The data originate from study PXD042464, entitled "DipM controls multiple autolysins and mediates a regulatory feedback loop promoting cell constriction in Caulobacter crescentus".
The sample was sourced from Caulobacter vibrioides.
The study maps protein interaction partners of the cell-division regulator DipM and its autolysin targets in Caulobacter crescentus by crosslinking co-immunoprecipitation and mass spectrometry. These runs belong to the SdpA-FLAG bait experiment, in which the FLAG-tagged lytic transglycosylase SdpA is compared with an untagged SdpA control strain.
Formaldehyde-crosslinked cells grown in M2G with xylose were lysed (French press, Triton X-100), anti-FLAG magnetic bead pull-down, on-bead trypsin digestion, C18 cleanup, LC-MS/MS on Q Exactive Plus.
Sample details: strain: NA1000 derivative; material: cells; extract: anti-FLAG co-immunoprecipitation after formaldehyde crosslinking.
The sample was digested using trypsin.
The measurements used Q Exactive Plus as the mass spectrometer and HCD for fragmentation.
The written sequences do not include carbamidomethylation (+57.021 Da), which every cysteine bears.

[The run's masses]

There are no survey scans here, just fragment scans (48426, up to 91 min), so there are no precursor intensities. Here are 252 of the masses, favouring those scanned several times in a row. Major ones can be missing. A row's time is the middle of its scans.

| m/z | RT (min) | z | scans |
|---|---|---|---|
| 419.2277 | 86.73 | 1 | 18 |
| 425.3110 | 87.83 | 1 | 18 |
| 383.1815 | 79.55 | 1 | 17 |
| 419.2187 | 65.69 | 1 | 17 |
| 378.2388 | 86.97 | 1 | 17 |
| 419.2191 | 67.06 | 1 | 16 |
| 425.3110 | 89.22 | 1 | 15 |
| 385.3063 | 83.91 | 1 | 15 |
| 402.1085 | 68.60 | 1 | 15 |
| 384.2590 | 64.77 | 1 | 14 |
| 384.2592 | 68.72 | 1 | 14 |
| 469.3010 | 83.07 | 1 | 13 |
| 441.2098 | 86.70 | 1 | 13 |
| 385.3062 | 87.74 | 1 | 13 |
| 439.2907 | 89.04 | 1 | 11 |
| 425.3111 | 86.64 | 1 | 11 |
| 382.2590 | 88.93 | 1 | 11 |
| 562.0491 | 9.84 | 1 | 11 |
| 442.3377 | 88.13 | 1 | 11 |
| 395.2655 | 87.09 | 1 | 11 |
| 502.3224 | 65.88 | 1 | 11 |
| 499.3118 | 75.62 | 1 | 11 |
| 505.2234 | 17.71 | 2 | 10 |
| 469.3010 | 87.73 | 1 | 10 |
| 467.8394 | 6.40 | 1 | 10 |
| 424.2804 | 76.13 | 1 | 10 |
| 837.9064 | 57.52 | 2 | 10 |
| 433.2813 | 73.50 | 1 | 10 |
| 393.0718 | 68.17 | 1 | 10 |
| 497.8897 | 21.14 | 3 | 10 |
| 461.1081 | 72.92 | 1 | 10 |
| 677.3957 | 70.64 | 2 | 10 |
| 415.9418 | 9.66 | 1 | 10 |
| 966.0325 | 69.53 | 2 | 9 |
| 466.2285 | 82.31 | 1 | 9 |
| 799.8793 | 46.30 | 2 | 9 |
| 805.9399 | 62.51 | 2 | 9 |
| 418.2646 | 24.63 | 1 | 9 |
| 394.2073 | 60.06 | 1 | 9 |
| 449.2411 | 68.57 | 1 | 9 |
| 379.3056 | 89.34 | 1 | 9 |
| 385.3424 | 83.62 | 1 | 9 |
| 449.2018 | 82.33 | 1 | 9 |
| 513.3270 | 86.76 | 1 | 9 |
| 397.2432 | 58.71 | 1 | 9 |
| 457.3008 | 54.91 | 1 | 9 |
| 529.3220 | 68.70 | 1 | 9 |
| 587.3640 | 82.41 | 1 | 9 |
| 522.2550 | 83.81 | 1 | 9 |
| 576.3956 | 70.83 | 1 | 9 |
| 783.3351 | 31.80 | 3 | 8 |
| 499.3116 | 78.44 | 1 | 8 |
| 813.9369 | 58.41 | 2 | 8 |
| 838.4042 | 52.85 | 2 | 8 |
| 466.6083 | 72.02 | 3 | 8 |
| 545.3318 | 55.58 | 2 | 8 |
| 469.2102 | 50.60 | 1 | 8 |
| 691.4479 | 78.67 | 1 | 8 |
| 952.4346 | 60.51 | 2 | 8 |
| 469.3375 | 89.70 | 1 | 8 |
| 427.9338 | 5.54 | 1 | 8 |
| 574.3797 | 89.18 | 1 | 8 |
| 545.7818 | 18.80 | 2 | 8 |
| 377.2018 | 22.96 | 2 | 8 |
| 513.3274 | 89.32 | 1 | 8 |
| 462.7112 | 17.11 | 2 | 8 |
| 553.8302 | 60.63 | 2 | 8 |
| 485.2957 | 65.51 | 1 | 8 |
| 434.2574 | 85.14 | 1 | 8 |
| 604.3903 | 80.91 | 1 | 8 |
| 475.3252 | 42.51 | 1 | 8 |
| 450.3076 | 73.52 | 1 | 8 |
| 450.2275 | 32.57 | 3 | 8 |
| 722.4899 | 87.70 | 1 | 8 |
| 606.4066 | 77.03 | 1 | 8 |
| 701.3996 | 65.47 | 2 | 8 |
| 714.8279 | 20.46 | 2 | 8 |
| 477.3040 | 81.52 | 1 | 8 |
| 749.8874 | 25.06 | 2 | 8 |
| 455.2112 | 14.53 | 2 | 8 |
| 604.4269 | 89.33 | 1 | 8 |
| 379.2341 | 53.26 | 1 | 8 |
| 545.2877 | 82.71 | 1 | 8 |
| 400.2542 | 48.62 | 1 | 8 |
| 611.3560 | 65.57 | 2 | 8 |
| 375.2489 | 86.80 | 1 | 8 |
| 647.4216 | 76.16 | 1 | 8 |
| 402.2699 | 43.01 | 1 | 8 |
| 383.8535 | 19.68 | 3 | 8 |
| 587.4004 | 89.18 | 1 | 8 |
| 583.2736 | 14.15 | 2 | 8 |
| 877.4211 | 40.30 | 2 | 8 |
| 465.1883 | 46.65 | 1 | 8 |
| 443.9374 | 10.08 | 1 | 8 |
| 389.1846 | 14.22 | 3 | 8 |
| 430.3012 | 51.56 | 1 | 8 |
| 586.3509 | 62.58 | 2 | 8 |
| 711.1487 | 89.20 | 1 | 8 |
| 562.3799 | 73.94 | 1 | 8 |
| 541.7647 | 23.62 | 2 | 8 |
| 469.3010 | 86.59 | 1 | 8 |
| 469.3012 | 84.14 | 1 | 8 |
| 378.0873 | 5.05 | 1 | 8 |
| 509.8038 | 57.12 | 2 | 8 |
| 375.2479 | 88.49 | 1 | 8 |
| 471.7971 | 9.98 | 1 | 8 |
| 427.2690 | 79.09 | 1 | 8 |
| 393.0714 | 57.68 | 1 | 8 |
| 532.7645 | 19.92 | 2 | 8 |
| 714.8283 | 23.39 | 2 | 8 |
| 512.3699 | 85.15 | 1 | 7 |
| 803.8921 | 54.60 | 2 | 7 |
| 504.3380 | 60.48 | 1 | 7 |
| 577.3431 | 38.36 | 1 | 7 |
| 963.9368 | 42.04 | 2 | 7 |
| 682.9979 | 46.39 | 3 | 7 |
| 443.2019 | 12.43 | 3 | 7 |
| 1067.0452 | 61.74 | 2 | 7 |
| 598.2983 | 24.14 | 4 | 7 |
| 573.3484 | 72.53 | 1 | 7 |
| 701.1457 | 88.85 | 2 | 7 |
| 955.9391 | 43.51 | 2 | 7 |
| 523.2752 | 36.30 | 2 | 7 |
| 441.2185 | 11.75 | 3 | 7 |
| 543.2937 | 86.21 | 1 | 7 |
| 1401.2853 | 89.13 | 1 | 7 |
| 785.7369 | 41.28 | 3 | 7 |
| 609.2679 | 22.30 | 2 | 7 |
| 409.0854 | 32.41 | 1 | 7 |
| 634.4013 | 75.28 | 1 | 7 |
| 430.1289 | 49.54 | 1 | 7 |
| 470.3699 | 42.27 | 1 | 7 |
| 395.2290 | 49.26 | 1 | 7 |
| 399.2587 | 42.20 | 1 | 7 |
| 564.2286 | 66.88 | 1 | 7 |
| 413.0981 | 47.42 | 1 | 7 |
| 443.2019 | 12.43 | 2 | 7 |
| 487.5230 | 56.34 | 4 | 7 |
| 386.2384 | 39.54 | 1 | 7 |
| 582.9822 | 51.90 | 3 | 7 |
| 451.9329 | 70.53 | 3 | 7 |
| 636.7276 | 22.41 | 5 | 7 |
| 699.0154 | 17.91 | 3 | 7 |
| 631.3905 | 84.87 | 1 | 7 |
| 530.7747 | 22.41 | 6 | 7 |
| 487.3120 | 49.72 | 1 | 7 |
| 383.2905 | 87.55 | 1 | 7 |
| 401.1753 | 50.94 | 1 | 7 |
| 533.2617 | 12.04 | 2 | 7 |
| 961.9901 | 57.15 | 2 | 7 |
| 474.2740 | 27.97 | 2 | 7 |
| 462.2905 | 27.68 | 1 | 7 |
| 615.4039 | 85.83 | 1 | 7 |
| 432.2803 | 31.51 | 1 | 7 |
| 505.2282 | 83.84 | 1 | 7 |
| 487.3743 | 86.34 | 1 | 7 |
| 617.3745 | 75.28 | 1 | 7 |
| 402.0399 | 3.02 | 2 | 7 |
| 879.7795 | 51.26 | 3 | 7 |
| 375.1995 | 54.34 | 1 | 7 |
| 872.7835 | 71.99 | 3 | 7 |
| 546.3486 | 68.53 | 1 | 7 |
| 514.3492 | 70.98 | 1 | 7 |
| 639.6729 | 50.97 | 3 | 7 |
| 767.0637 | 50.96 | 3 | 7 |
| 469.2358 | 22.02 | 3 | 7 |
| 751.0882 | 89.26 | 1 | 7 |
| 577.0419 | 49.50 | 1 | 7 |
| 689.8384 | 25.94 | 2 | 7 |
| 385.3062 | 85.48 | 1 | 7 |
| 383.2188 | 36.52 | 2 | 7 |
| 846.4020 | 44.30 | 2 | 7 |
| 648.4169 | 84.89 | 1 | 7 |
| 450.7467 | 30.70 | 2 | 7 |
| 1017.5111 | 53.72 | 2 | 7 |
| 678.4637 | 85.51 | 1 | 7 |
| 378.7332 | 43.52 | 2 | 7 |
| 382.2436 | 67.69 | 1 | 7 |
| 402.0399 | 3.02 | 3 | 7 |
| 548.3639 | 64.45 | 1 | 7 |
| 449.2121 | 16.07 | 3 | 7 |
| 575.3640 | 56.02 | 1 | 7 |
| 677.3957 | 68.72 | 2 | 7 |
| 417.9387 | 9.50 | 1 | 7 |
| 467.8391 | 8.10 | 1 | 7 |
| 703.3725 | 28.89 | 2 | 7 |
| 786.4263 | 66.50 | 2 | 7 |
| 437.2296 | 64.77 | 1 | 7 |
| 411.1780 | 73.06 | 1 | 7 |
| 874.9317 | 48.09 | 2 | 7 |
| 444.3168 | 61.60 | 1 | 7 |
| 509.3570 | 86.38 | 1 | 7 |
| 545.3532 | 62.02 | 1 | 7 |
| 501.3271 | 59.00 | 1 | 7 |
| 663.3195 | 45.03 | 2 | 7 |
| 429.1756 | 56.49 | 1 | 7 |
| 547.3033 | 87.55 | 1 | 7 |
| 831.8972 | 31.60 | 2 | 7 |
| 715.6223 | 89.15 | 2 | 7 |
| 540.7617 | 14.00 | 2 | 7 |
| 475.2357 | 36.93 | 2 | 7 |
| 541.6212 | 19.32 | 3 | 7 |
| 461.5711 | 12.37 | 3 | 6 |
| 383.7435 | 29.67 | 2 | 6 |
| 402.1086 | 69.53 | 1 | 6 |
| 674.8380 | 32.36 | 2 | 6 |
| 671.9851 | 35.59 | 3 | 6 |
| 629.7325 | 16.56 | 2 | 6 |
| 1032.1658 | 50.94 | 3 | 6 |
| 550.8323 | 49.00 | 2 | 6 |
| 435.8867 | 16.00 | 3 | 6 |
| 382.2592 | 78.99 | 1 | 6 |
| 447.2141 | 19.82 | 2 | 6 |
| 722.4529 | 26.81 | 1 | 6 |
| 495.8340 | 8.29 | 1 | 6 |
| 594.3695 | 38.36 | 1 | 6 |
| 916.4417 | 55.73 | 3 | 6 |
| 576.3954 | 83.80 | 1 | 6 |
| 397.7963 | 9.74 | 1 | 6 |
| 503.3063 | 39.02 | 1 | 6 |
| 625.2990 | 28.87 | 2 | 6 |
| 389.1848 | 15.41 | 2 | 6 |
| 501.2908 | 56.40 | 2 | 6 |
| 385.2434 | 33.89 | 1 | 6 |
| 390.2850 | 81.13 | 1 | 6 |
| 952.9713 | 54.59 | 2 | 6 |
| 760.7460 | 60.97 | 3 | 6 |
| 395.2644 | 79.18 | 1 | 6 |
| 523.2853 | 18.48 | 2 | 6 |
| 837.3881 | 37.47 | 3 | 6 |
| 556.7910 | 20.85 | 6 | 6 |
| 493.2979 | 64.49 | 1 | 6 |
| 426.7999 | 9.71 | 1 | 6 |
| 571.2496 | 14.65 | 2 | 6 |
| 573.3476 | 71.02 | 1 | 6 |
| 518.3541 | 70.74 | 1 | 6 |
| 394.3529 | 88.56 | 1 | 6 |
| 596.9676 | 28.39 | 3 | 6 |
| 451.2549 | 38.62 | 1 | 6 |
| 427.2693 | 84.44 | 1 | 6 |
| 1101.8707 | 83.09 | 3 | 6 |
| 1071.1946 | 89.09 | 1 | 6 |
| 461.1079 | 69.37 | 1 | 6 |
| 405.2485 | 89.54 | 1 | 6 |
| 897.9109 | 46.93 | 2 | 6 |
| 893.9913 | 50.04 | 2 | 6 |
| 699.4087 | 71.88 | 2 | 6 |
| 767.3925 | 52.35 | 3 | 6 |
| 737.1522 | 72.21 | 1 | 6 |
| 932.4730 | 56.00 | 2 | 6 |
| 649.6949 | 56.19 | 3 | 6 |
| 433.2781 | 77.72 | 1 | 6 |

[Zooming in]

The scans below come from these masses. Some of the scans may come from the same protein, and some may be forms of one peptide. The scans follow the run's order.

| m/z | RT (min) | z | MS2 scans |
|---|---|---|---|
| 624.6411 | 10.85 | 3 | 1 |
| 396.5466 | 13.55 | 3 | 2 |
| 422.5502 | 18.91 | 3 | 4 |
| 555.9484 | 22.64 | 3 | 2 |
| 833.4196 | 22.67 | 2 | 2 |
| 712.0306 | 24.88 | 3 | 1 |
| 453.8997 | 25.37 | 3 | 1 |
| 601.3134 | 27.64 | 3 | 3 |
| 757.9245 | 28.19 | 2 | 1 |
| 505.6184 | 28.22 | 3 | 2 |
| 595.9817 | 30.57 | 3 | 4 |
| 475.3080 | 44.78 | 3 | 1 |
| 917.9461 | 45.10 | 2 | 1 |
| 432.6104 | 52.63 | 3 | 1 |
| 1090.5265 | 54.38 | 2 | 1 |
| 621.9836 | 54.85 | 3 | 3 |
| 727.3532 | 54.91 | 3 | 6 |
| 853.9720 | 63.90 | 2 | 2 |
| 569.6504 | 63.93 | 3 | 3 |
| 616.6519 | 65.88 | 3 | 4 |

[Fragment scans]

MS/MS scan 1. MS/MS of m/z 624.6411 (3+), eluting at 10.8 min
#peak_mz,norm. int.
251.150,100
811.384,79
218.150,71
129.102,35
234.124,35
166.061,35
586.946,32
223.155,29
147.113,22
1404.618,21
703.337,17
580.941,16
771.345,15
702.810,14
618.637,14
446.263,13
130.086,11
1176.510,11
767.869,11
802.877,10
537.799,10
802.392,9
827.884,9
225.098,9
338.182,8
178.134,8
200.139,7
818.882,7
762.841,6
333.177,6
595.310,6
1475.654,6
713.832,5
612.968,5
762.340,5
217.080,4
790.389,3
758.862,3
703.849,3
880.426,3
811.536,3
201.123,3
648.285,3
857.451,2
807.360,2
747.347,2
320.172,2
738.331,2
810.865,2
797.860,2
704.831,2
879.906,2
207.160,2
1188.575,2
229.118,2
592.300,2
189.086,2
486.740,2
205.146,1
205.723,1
First choice: LHSESEDRKTGADLDAK
ID confidence: 99%
Protein: PspA/IM30 family regulatory protein (CCNA_02447, A0A0H3CC43)
Interpreted peaks:
| m/z | ion |
|---|---|
| 147.113 | y1+ |
| 218.150 | y2+ |
| 333.177 | y3+ |
| 446.263 | y4+ |
| 790.389 | y8+ |
| 537.799 | y10++ |
| 595.310 | y11++ |
| 767.869 | y14++ |
| 811.384 | y15++ |
| 879.906 | y16++ |
| 586.946 | y16+++ |
| 251.150 | b2+ |
| 338.182 | b3+ |
| 713.832 | b13++ |
| 827.884 | b15++ |
| 129.102 | y1-H2O+ |
| 130.086 | y1-NH3+ |
| 200.139 | y2-H2O+ |
| 201.123 | y2-NH3+ |
| 758.862 | y14-H2O++ |
| 802.877 | y15-NH3++ |
| 320.172 | b3-H2O+ |
| 704.831 | b13-H2O++ |
| 818.882 | b15-H2O++ |
| 223.155 | a2+ |
| 618.637 | prec-H2O+++ |
| 189.086 | internal SE-CO |
| 217.080 | internal SE |
| 225.098 | internal HS |
| 229.118 | internal DL |

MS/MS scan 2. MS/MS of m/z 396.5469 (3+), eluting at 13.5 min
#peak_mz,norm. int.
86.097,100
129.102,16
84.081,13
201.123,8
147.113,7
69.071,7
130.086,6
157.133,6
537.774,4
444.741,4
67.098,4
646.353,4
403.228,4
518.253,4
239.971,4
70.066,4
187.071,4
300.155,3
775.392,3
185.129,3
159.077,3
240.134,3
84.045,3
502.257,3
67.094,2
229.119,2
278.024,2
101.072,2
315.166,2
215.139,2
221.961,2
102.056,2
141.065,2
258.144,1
First choice: IADLEKDAGQK
ID confidence: 99%
Protein: PspA/IM30 family regulatory protein (CCNA_02447, A0A0H3CC43)
Interpreted peaks:
| m/z | ion |
|---|---|
| 147.113 | y1+ |
| 403.228 | y4+ |
| 518.253 | y5+ |
| 646.353 | y6+ |
| 775.392 | y7+ |
| 444.741 | y8++ |
| 502.257 | y9++ |
| 537.774 | y10++ |
| 185.129 | b2+ |
| 300.155 | b3+ |
| 129.102 | y1-H2O+ |
| 130.086 | y1-NH3+ |
| 258.144 | y2-NH3+ |
| 315.166 | y3-NH3+ |
| 157.133 | a2+ |
| 159.077 | internal AD-CO |
| 187.071 | internal AD |
| 201.123 | internal DL-CO |
| 229.119 | internal DL |
| 84.045 | immonium E-H2O |
| 84.081 | immonium K-NH3 |
| 86.097 | immonium L/I |
| 101.072 | immonium Q |
| 102.056 | immonium E |

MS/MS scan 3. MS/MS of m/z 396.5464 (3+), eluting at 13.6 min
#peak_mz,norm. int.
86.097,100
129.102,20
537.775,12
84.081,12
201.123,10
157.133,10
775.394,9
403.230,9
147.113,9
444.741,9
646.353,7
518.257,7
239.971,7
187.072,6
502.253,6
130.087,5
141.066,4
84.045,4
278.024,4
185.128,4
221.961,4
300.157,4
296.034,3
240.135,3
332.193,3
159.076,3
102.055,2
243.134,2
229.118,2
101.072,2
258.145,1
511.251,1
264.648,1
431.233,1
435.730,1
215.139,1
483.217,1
Same precursor as scan 2 and at about the same time. Shared peaks include scan 2's y1+, y4+, y5+, y6+, y7+, y8++, y9++ and y10++.
First choice: IADLEKDAGQK
ID confidence: 99%
Protein: PspA/IM30 family regulatory protein (CCNA_02447, A0A0H3CC43)
Interpreted peaks:
| m/z | ion |
|---|---|
| 147.113 | y1+ |
| 332.193 | y3+ |
| 403.230 | y4+ |
| 518.257 | y5+ |
| 646.353 | y6+ |
| 775.394 | y7+ |
| 444.741 | y8++ |
| 502.253 | y9++ |
| 537.775 | y10++ |
| 185.128 | b2+ |
| 300.157 | b3+ |
| 129.102 | y1-H2O+ |
| 130.087 | y1-NH3+ |
| 258.145 | y2-NH3+ |
| 157.133 | a2+ |
| 159.076 | internal AD-CO |
| 187.072 | internal AD |
| 201.123 | internal DL-CO |
| 215.139 | internal LE-CO |
| 229.118 | internal DL |
| 243.134 | internal LE |
| 84.045 | immonium E-H2O |
| 84.081 | immonium K-NH3 |
| 86.097 | immonium L/I |
| 101.072 | immonium Q |
| 102.055 | immonium E |

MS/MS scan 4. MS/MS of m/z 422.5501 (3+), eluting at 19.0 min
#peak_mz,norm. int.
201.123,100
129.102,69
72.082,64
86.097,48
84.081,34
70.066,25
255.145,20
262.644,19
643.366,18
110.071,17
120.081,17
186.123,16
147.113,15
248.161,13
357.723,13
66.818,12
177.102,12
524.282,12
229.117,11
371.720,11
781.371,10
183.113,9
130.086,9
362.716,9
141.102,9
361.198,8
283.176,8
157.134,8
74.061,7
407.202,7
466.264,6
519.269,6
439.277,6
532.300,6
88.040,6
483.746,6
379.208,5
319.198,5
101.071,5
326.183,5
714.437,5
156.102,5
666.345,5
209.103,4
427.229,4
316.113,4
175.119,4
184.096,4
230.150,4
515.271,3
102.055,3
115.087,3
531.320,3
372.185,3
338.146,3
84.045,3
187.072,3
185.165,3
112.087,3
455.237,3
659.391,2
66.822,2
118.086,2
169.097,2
First choice: DLAGKDAEFATK
ID confidence: 99%
Protein: Trigger factor (tig, B8GX17)
Interpreted peaks:
| m/z | ion |
|---|---|
| 147.113 | y1+ |
| 74.061 | y1++ |
| 248.161 | y2+ |
| 319.198 | y3+ |
| 466.264 | y4+ |
| 666.345 | y6+ |
| 781.371 | y7+ |
| 455.237 | y8++ |
| 483.746 | y9++ |
| 519.269 | y10++ |
| 229.117 | b2+ |
| 129.102 | y1-H2O+ |
| 130.086 | y1-NH3+ |
| 230.150 | y2-H2O+ |
| 88.040 | a1+ |
| 201.123 | a2+ |
| 316.113 | internal DAE |
| 372.185 | internal AGKD |
| 84.045 | immonium E-H2O |
| 84.081 | immonium K-NH3 |
| 86.097 | immonium L/I |
| 102.055 | immonium E |
| 120.081 | immonium F |

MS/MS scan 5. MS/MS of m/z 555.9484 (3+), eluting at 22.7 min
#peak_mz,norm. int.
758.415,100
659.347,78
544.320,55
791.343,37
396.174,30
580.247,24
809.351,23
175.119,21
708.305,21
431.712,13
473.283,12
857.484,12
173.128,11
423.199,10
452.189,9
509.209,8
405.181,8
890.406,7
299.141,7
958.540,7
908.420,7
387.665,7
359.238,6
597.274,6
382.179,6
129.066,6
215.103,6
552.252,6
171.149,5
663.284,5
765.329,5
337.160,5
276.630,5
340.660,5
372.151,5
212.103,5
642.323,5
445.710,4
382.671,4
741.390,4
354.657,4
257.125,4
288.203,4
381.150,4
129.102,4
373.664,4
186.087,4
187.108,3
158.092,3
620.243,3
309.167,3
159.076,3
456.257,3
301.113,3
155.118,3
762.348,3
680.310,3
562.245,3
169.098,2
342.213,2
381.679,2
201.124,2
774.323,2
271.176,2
First choice: GAAHDGAQTVVDANALR
ID confidence: 99%
Protein: PspA/IM30 family regulatory protein (CCNA_02447, A0A0H3CC43)
Interpreted peaks:
| m/z | ion |
|---|---|
| 175.119 | y1+ |
| 288.203 | y2+ |
| 359.238 | y3+ |
| 473.283 | y4+ |
| 544.320 | y5+ |
| 659.347 | y6+ |
| 758.415 | y7+ |
| 857.484 | y8+ |
| 958.540 | y9+ |
| 129.066 | b2+ |
| 337.160 | b4+ |
| 452.189 | b5+ |
| 509.209 | b6+ |
| 580.247 | b7+ |
| 708.305 | b8+ |
| 354.657 | b8++ |
| 809.351 | b9+ |
| 405.181 | b9++ |
| 908.420 | b10+ |
| 158.092 | y1-NH3+ |
| 271.176 | y2-NH3+ |
| 342.213 | y3-NH3+ |
| 456.257 | y4-NH3+ |
| 642.323 | y6-NH3+ |
| 741.390 | y7-NH3+ |
| 791.343 | b9-H2O+ |
| 396.174 | b9-H2O++ |
| 890.406 | b10-H2O+ |
| 445.710 | b10-H2O++ |
| 309.167 | a4+ |
| 552.252 | a7+ |
| 680.310 | a8+ |
| 173.128 | internal TV-CO |
| 186.087 | internal AN |
| 187.108 | internal VD-CO |
| 201.124 | internal TV |
| 215.103 | internal VD |
| 257.125 | internal GAQ |
| 301.113 | internal DAN |
| 372.151 | internal DGAQ |
| 381.150 | internal AHDG |

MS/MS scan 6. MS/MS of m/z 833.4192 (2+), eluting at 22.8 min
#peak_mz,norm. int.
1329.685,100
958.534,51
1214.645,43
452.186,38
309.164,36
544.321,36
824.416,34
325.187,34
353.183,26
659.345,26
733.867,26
The same neutral mass as scan 5, at another charge and at about the same time. Shared peaks include that scan's b5+, y5+, y6+ and y9+.
First choice: GAAHDGAQTVVDANALR
ID confidence: 90%
Protein: PspA/IM30 family regulatory protein (CCNA_02447, A0A0H3CC43)
Interpreted peaks:
| m/z | ion |
|---|---|
| 544.321 | y5+ |
| 659.345 | y6+ |
| 958.534 | y9+ |
| 1214.645 | y12+ |
| 1329.685 | y13+ |
| 733.867 | y14++ |
| 452.186 | b5+ |
| 824.416 | prec-H2O++ |

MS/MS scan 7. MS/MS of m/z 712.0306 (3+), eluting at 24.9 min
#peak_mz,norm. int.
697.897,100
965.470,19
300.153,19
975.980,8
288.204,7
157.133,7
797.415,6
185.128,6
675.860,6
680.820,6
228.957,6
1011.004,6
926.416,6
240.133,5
Compared with scan 2, the neutral mass is about 946.45 Da heavier. Recurring here: scan 2's b2+ and b3+. Shifted by that mass, divided by the ion's charge: scan 2's y10++ to 1011.004 (y18++ here).
First choice: IADLEKDAGQKSTQMTELR
ID confidence: 90%
Protein: PspA/IM30 family regulatory protein (CCNA_02447, A0A0H3CC43)
Interpreted peaks:
| m/z | ion |
|---|---|
| 288.204 | y2+ |
| 965.470 | y8+ |
| 1011.004 | y18++ |
| 185.128 | b2+ |
| 300.153 | b3+ |
| 157.133 | a2+ |

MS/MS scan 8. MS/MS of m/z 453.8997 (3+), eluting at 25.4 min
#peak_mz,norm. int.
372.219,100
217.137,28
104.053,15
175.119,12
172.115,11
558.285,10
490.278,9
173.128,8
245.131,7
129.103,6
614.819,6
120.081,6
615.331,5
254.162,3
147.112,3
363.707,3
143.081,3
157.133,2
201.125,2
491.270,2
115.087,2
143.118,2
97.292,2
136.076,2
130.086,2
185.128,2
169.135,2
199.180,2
First choice: MLAADDPRPAFR
ID confidence: 90%
Protein: Poly(A) polymerase/tRNA-nucleotidyltransferase (CCNA_00413, A0A0H3C6S6)
Interpreted peaks:
| m/z | ion |
|---|---|
| 175.119 | y1+ |
| 490.278 | y4+ |
| 372.219 | y6++ |
| 558.285 | y10++ |
| 614.819 | y11++ |
| 245.131 | b2+ |
| 363.707 | y6-NH3++ |
| 217.137 | a2+ |
| 115.087 | internal AA-CO |
| 143.081 | internal AA |
| 157.133 | internal LA-CO |
| 185.128 | internal LA |
| 254.162 | internal PR |
| 104.053 | immonium M |
| 120.081 | immonium F |

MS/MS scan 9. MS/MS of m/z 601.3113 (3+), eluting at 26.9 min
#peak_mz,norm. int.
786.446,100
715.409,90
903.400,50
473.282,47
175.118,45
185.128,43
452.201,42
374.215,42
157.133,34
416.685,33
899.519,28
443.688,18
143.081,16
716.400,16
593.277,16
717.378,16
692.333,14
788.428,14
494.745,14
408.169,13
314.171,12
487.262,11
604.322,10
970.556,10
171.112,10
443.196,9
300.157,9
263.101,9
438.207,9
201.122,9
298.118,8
First choice: AAM(ox)NKGDQALALEVAQR
ID confidence: 99%
Protein: PspA/IM30 family regulatory protein (CCNA_02447, A0A0H3CC43)
Interpreted peaks:
| m/z | ion |
|---|---|
| 175.118 | y1+ |
| 374.215 | y3+ |
| 473.282 | y4+ |
| 715.409 | y6+ |
| 786.446 | y7+ |
| 899.519 | y8+ |
| 970.556 | y9+ |
| 143.081 | b2+ |
| 416.685 | b8++ |
| 903.400 | b9+ |
| 452.201 | b9++ |
| 408.169 | b8-NH3++ |
| 443.196 | b9-H2O++ |
| 443.688 | b9-NH3++ |
| 157.133 | internal AL-CO |
| 171.112 | internal VA |
| 185.128 | internal AL |
| 300.157 | internal EVA |
| 314.171 | internal ALE |

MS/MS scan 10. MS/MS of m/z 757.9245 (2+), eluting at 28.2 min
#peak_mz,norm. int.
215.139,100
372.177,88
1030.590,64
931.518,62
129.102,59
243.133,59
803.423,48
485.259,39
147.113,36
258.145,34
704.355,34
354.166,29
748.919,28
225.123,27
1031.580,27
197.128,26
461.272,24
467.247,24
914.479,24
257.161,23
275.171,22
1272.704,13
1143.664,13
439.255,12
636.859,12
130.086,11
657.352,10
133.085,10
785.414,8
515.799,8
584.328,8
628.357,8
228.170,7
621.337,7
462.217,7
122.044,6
First choice: EIEIVKVNESVQK
ID confidence: 99%
Protein: PspA/IM30 family regulatory protein (CCNA_02447, A0A0H3CC43)
Interpreted peaks:
| m/z | ion |
|---|---|
| 147.113 | y1+ |
| 275.171 | y2+ |
| 461.272 | y4+ |
| 704.355 | y6+ |
| 803.423 | y7+ |
| 931.518 | y8+ |
| 1030.590 | y9+ |
| 515.799 | y9++ |
| 1143.664 | y10+ |
| 1272.704 | y11+ |
| 636.859 | y11++ |
| 243.133 | b2+ |
| 372.177 | b3+ |
| 485.259 | b4+ |
| 584.328 | b5+ |
| 129.102 | y1-H2O+ |
| 130.086 | y1-NH3+ |
| 257.161 | y2-H2O+ |
| 258.145 | y2-NH3+ |
| 785.414 | y7-H2O+ |
| 914.479 | y8-NH3+ |
| 628.357 | y11-NH3++ |
| 225.123 | b2-H2O+ |
| 354.166 | b3-H2O+ |
| 467.247 | b4-H2O+ |
| 215.139 | a2+ |
| 748.919 | prec-H2O++ |
| 228.170 | internal VK |

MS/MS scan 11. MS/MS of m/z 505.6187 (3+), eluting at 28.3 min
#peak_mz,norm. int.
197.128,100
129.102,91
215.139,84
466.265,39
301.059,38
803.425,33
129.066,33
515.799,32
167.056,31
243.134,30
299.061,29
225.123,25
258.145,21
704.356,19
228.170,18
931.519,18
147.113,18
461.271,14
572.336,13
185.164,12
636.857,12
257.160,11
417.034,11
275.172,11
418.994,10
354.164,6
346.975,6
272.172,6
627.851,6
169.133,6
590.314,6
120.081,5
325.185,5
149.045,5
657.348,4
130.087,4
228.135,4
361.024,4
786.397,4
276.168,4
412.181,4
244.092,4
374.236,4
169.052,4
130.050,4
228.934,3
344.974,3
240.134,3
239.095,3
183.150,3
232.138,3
The same neutral mass as scan 10, in a different charge state and at about the same time. Shared peaks include scan 10's y1+, y2+, y4+, y6+, y7+, y8+, y9++ and y11++.
First choice: EIEIVKVNESVQK
ID confidence: 99%
Protein: PspA/IM30 family regulatory protein (CCNA_02447, A0A0H3CC43)
Interpreted peaks:
| m/z | ion |
|---|---|
| 147.113 | y1+ |
| 275.172 | y2+ |
| 374.236 | y3+ |
| 461.271 | y4+ |
| 590.314 | y5+ |
| 704.356 | y6+ |
| 803.425 | y7+ |
| 931.519 | y8+ |
| 466.265 | y8++ |
| 515.799 | y9++ |
| 572.336 | y10++ |
| 636.857 | y11++ |
| 243.134 | b2+ |
| 129.102 | y1-H2O+ |
| 130.087 | y1-NH3+ |
| 257.160 | y2-H2O+ |
| 258.145 | y2-NH3+ |
| 786.397 | y7-NH3+ |
| 627.851 | y11-H2O++ |
| 225.123 | b2-H2O+ |
| 354.164 | b3-H2O+ |
| 215.139 | a2+ |
| 228.135 | internal VQ |
| 228.170 | internal VK |
| 244.092 | internal NE |

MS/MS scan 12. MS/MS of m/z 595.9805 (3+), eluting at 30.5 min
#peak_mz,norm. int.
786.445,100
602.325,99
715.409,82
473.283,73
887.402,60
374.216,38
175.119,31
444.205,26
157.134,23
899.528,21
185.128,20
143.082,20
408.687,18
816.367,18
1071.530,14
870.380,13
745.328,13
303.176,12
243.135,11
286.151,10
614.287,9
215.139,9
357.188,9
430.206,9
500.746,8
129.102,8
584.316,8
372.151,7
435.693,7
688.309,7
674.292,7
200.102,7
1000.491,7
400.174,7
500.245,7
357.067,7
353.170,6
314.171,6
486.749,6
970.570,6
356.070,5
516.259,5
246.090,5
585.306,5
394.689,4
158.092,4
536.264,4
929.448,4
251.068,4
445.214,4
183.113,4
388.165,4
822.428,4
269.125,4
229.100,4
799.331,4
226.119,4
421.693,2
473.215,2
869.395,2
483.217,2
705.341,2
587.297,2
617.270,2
Against scan 9, the neutral mass is about 15.99 Da lighter. The peaks in common include scan 9's b2+, y1+, y3+, y4+, y6+, y7+, y8+ and y9+. Moved by the same mass, divided by the ion's charge: scan 9's b8++ to 408.687, b9+ to 887.402, b9++ to 444.205.
First choice: AAMNKGDQALALEVAQR
ID confidence: 99%
Protein: PspA/IM30 family regulatory protein (CCNA_02447, A0A0H3CC43)
Interpreted peaks:
| m/z | ion |
|---|---|
| 175.119 | y1+ |
| 303.176 | y2+ |
| 374.216 | y3+ |
| 473.283 | y4+ |
| 602.325 | y5+ |
| 715.409 | y6+ |
| 786.445 | y7+ |
| 899.528 | y8+ |
| 970.570 | y9+ |
| 822.428 | y15++ |
| 143.082 | b2+ |
| 388.165 | b4+ |
| 516.259 | b5+ |
| 688.309 | b7+ |
| 816.367 | b8+ |
| 408.687 | b8++ |
| 887.402 | b9+ |
| 444.205 | b9++ |
| 1000.491 | b10+ |
| 500.746 | b10++ |
| 1071.530 | b11+ |
| 536.264 | b11++ |
| 158.092 | y1-NH3+ |
| 286.151 | y2-NH3+ |
| 357.188 | y3-NH3+ |
| 584.316 | y5-H2O+ |
| 400.174 | b8-NH3++ |
| 869.395 | b9-H2O+ |
| 870.380 | b9-NH3+ |
| 435.693 | b9-NH3++ |
| 157.134 | internal AL-CO |
| 185.128 | internal AL |
| 200.102 | internal QA |
| 215.139 | internal LE-CO |
| 243.135 | internal LE |
| 246.090 | internal MN |
| 314.171 | internal ALE |
| 372.151 | internal GDQA |

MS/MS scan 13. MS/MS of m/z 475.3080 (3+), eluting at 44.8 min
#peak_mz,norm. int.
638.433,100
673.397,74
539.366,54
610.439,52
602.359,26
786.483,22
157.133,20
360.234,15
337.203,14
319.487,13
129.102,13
First choice: VRLGLVLAEIGRK
ID confidence: 90%
Protein: Trigger factor (tig, B8GX17)
Interpreted peaks:
| m/z | ion |
|---|---|
| 360.234 | y3+ |
| 602.359 | y5+ |
| 673.397 | y6+ |
| 337.203 | y6++ |
| 786.483 | y7+ |
| 539.366 | b5+ |
| 638.433 | b6+ |
| 129.102 | y1-H2O+ |
| 610.439 | a6+ |

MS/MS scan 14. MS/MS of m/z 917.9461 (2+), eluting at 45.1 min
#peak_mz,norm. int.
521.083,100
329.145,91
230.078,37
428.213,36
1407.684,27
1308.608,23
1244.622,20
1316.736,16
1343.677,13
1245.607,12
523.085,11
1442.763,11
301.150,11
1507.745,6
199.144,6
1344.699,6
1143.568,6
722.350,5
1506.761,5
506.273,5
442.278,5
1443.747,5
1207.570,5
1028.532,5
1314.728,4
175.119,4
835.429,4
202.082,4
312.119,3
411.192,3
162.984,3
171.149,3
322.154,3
First choice: NDVVVTDQELTDAIM(ox)R
ID confidence: 99%
Protein: Trigger factor (tig, B8GX17)
Interpreted peaks:
| m/z | ion |
|---|---|
| 175.119 | y1+ |
| 322.154 | y2+ |
| 506.273 | y4+ |
| 722.350 | y6+ |
| 835.429 | y7+ |
| 1207.570 | y10+ |
| 1308.608 | y11+ |
| 1407.684 | y12+ |
| 1506.761 | y13+ |
| 230.078 | b2+ |
| 329.145 | b3+ |
| 428.213 | b4+ |
| 442.278 | y4-CH4SO+ |
| 1028.532 | y9-CH4SO+ |
| 1143.568 | y10-CH4SO+ |
| 1343.677 | y12-CH4SO+ |
| 312.119 | b3-NH3+ |
| 411.192 | b4-NH3+ |
| 202.082 | a2+ |
| 301.150 | a3+ |
| 171.149 | internal VV-CO |
| 199.144 | internal VV |

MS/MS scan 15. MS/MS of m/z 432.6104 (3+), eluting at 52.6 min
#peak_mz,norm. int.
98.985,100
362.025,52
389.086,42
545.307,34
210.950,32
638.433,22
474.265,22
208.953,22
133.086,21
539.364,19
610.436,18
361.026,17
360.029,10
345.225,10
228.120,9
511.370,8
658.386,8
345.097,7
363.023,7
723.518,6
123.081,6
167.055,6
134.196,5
Compared with scan 13, the neutral mass is about 128.09 Da lighter. Shared peaks include that scan's b5+ and b6+. Shifted by that mass: scan 13's y5+ to 474.265 (y4+ here), y6+ to 545.307 (y5+ here), y7+ to 658.386 (y6+ here).
First choice: VRLGLVLAEIGR
ID confidence: 90%
Protein: Trigger factor (tig, B8GX17)
Interpreted peaks:
| m/z | ion |
|---|---|
| 345.225 | y3+ |
| 474.265 | y4+ |
| 545.307 | y5+ |
| 658.386 | y6+ |
| 539.364 | b5+ |
| 638.433 | b6+ |
| 511.370 | a5+ |
| 610.436 | a6+ |

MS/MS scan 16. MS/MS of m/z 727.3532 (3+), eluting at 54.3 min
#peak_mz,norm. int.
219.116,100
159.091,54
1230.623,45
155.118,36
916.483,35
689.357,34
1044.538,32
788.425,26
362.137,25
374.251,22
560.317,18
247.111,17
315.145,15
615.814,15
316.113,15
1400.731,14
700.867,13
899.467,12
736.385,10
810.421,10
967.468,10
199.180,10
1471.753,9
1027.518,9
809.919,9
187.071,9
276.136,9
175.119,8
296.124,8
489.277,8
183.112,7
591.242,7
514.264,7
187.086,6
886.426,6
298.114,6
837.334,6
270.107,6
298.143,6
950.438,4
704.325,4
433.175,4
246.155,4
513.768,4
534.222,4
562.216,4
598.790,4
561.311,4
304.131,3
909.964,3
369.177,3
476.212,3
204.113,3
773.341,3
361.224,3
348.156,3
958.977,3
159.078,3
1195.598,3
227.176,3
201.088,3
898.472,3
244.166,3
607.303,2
First choice: M(ox)VDAEFAGIWQQVEADKAR
ID confidence: 99%
Protein: Trigger factor (tig, B8GX17)
Interpreted peaks:
| m/z | ion |
|---|---|
| 175.119 | y1+ |
| 246.155 | y2+ |
| 374.251 | y3+ |
| 489.277 | y4+ |
| 560.317 | y5+ |
| 689.357 | y6+ |
| 788.425 | y7+ |
| 916.483 | y8+ |
| 1044.538 | y9+ |
| 1230.623 | y10+ |
| 615.814 | y10++ |
| 1400.731 | y12+ |
| 700.867 | y12++ |
| 1471.753 | y13+ |
| 736.385 | y13++ |
| 809.919 | y14++ |
| 909.964 | y16++ |
| 967.468 | y17++ |
| 247.111 | b2+ |
| 362.137 | b3+ |
| 433.175 | b4+ |
| 562.216 | b5+ |
| 898.472 | y8-H2O+ |
| 1027.518 | y9-NH3+ |
| 513.768 | y9-H2O++ |
| 514.264 | y9-NH3++ |
| 607.303 | y10-NH3++ |
| 183.112 | b2-CH4SO+ |
| 369.177 | b4-CH4SO+ |
| 773.341 | b8-CH4SO+ |
| 886.426 | b9-CH4SO+ |
| 219.116 | a2+ |
| 534.222 | a5+ |
| 159.078 | internal DA-CO |
| 187.071 | internal DA |
| 201.088 | internal AE |
| 276.136 | internal FAG |
| 315.145 | internal WQ |
| 316.113 | internal DAE |
| 348.156 | internal AEF |
| 159.091 | immonium W |
| 810.421 | y14++ 13C |

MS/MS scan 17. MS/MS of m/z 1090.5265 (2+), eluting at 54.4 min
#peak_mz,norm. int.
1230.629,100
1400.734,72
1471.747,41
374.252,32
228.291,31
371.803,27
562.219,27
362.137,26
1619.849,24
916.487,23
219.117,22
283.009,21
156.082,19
Same neutral mass as scan 16, at another charge and at about the same time. Shared peaks include that scan's b3+, b5+, y3+, y8+, y10+ and y12+.
First choice: M(ox)VDAEFAGIWQQVEADKAR
ID confidence: 90%
Protein: Trigger factor (tig, B8GX17)
Interpreted peaks:
| m/z | ion |
|---|---|
| 374.252 | y3+ |
| 916.487 | y8+ |
| 1230.629 | y10+ |
| 1400.734 | y12+ |
| 362.137 | b3+ |
| 562.219 | b5+ |
| 219.117 | a2+ |

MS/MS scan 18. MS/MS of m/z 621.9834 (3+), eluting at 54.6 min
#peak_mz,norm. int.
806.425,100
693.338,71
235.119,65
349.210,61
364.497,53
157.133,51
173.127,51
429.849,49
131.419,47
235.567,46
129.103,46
First choice: ALM(ox)GEVIEQALNETTTK
ID confidence: 60%
Protein: Trigger factor (tig, B8GX17), if the peptide is right
Interpreted peaks:
| m/z | ion |
|---|---|
| 349.210 | y3+ |
| 693.338 | y6+ |
| 806.425 | y7+ |
| 129.103 | y1-H2O+ |
| 157.133 | a2+ |

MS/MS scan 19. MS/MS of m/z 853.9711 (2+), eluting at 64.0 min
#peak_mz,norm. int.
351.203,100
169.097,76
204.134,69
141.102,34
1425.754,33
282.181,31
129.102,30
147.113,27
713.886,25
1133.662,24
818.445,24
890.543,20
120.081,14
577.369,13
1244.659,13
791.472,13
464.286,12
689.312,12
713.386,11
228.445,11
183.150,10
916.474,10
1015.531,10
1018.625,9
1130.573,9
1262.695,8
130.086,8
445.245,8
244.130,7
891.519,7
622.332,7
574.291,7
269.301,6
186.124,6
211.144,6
First choice: APIYEDKVVDLIFGK
ID confidence: 99%
Protein: Trigger factor (tig, B8GX17)
Interpreted peaks:
| m/z | ion |
|---|---|
| 147.113 | y1+ |
| 204.134 | y2+ |
| 351.203 | y3+ |
| 464.286 | y4+ |
| 577.369 | y5+ |
| 791.472 | y7+ |
| 890.543 | y8+ |
| 1018.625 | y9+ |
| 1133.662 | y10+ |
| 1262.695 | y11+ |
| 1425.754 | y12+ |
| 713.386 | y12++ |
| 818.445 | y14++ |
| 169.097 | b2+ |
| 282.181 | b3+ |
| 445.245 | b4+ |
| 574.291 | b5+ |
| 689.312 | b6+ |
| 916.474 | b8+ |
| 1015.531 | b9+ |
| 1130.573 | b10+ |
| 622.332 | b11++ |
| 129.102 | y1-H2O+ |
| 130.086 | y1-NH3+ |
| 186.124 | y2-H2O+ |
| 141.102 | a2+ |
| 183.150 | internal PI-CO |
| 211.144 | internal PI |
| 244.130 | internal DK |
| 120.081 | immonium F |

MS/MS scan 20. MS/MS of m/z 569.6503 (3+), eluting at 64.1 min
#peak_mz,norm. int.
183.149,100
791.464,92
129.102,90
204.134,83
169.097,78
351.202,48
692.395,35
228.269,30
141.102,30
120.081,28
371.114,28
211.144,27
Same neutral mass as scan 19, in a different charge state and at about the same time. Shared peaks include that scan's b2+, y2+, y3+ and y7+.
First choice: APIYEDKVVDLIFGK
ID confidence: 90%
Protein: Trigger factor (tig, B8GX17)
Interpreted peaks:
| m/z | ion |
|---|---|
| 204.134 | y2+ |
| 351.202 | y3+ |
| 692.395 | y6+ |
| 791.464 | y7+ |
| 169.097 | b2+ |
| 129.102 | y1-H2O+ |
| 141.102 | a2+ |
| 183.149 | internal PI-CO |
| 211.144 | internal PI |
| 120.081 | immonium F |

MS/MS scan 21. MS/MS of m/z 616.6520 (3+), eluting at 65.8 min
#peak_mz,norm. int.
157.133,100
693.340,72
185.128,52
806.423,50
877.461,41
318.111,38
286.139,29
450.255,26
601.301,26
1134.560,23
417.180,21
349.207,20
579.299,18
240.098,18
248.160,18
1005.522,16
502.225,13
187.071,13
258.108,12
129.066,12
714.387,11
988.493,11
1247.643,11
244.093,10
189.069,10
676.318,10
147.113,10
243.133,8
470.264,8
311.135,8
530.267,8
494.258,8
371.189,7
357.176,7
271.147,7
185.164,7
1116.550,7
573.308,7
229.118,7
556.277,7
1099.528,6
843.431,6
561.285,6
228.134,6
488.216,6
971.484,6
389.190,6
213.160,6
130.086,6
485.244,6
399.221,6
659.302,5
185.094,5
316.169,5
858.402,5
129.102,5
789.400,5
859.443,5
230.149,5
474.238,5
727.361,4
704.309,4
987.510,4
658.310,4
First choice: ALMGEVIEQALNETTTK
ID confidence: 99%
Protein: Trigger factor (tig, B8GX17)
Interpreted peaks:
| m/z | ion |
|---|---|
| 147.113 | y1+ |
| 248.160 | y2+ |
| 349.207 | y3+ |
| 450.255 | y4+ |
| 579.299 | y5+ |
| 693.340 | y6+ |
| 806.423 | y7+ |
| 877.461 | y8+ |
| 1005.522 | y9+ |
| 1134.560 | y10+ |
| 1247.643 | y11+ |
| 185.128 | b2+ |
| 316.169 | b3+ |
| 601.301 | b6+ |
| 714.387 | b7+ |
| 843.431 | b8+ |
| 971.484 | b9+ |
| 129.102 | y1-H2O+ |
| 130.086 | y1-NH3+ |
| 230.149 | y2-H2O+ |
| 561.285 | y5-H2O+ |
| 676.318 | y6-NH3+ |
| 789.400 | y7-NH3+ |
| 859.443 | y8-H2O+ |
| 987.510 | y9-H2O+ |
| 988.493 | y9-NH3+ |
| 494.258 | y9-H2O++ |
| 1116.550 | y10-H2O+ |
| 157.133 | a2+ |
| 573.308 | a6+ |
| 185.164 | internal VI-CO |
| 187.071 | internal GE |
| 189.069 | internal MG |
| 213.160 | internal VI |
| 228.134 | internal LN |
| 229.118 | internal EV |
| 240.098 | internal EQ-H2O |
| 243.133 | internal IE |
| 244.093 | internal NE |
| 258.108 | internal EQ |
| 286.139 | internal GEV |
| 318.111 | internal MGE |
| 357.176 | internal LNE |
| 371.189 | internal IEQ |
| 399.221 | internal GEVI |
| 417.180 | internal MGEV |

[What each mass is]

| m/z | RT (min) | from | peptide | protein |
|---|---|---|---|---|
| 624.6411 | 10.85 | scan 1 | LHSESEDRKTGADLDAK | PspA/IM30 family regulatory protein (A0A0H3CC43) |
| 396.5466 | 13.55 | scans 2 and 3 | IADLEKDAGQK | PspA/IM30 family regulatory protein (A0A0H3CC43) |
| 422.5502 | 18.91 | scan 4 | DLAGKDAEFATK | tig |
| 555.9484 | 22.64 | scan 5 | GAAHDGAQTVVDANALR | PspA/IM30 family regulatory protein (A0A0H3CC43) |
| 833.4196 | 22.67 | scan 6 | GAAHDGAQTVVDANALR | PspA/IM30 family regulatory protein (A0A0H3CC43) |
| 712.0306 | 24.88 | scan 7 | IADLEKDAGQKSTQMTELR | PspA/IM30 family regulatory protein (A0A0H3CC43) |
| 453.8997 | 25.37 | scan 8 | MLAADDPRPAFR | Poly(A) polymerase/tRNA-nucleotidyltransferase (A0A0H3C6S6) |
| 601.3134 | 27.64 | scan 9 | AAM(ox)NKGDQALALEVAQR | PspA/IM30 family regulatory protein (A0A0H3CC43) |
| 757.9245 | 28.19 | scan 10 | EIEIVKVNESVQK | PspA/IM30 family regulatory protein (A0A0H3CC43) |
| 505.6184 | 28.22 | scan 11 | EIEIVKVNESVQK | PspA/IM30 family regulatory protein (A0A0H3CC43) |
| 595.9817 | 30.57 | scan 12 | AAMNKGDQALALEVAQR | PspA/IM30 family regulatory protein (A0A0H3CC43) |
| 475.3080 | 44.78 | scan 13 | VRLGLVLAEIGRK | tig |
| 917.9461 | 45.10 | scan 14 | NDVVVTDQELTDAIM(ox)R | tig |
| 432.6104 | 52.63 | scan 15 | VRLGLVLAEIGR | tig |
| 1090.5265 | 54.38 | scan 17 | M(ox)VDAEFAGIWQQVEADKAR | tig |
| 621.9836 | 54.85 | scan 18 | ALM(ox)GEVIEQALNETTTK (uncertain) | tig, if the peptide is right |
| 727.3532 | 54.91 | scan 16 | M(ox)VDAEFAGIWQQVEADKAR | tig |
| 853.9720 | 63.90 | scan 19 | APIYEDKVVDLIFGK | tig |
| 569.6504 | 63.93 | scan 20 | APIYEDKVVDLIFGK | tig |
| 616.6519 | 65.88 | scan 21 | ALMGEVIEQALNETTTK | tig |

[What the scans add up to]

- Scans 1, 2, 3, 5, 6, 7, 9, 10, 11 and 12: 6 peptides of PspA/IM30 family regulatory protein (CCNA_02447, A0A0H3CC43). These scans cover residues 13-29, 79-114, 137-149 and 188-204 of its 252 residues.
- Scans 4, 13, 14, 15, 16, 17, 19, 20 and 21: 7 peptides of Trigger factor (tig, B8GX17). These scans cover residues 61-77, 233-244, 312-330, 357-385 and 413-427 of its 452 residues. Scan 18 may belong here too.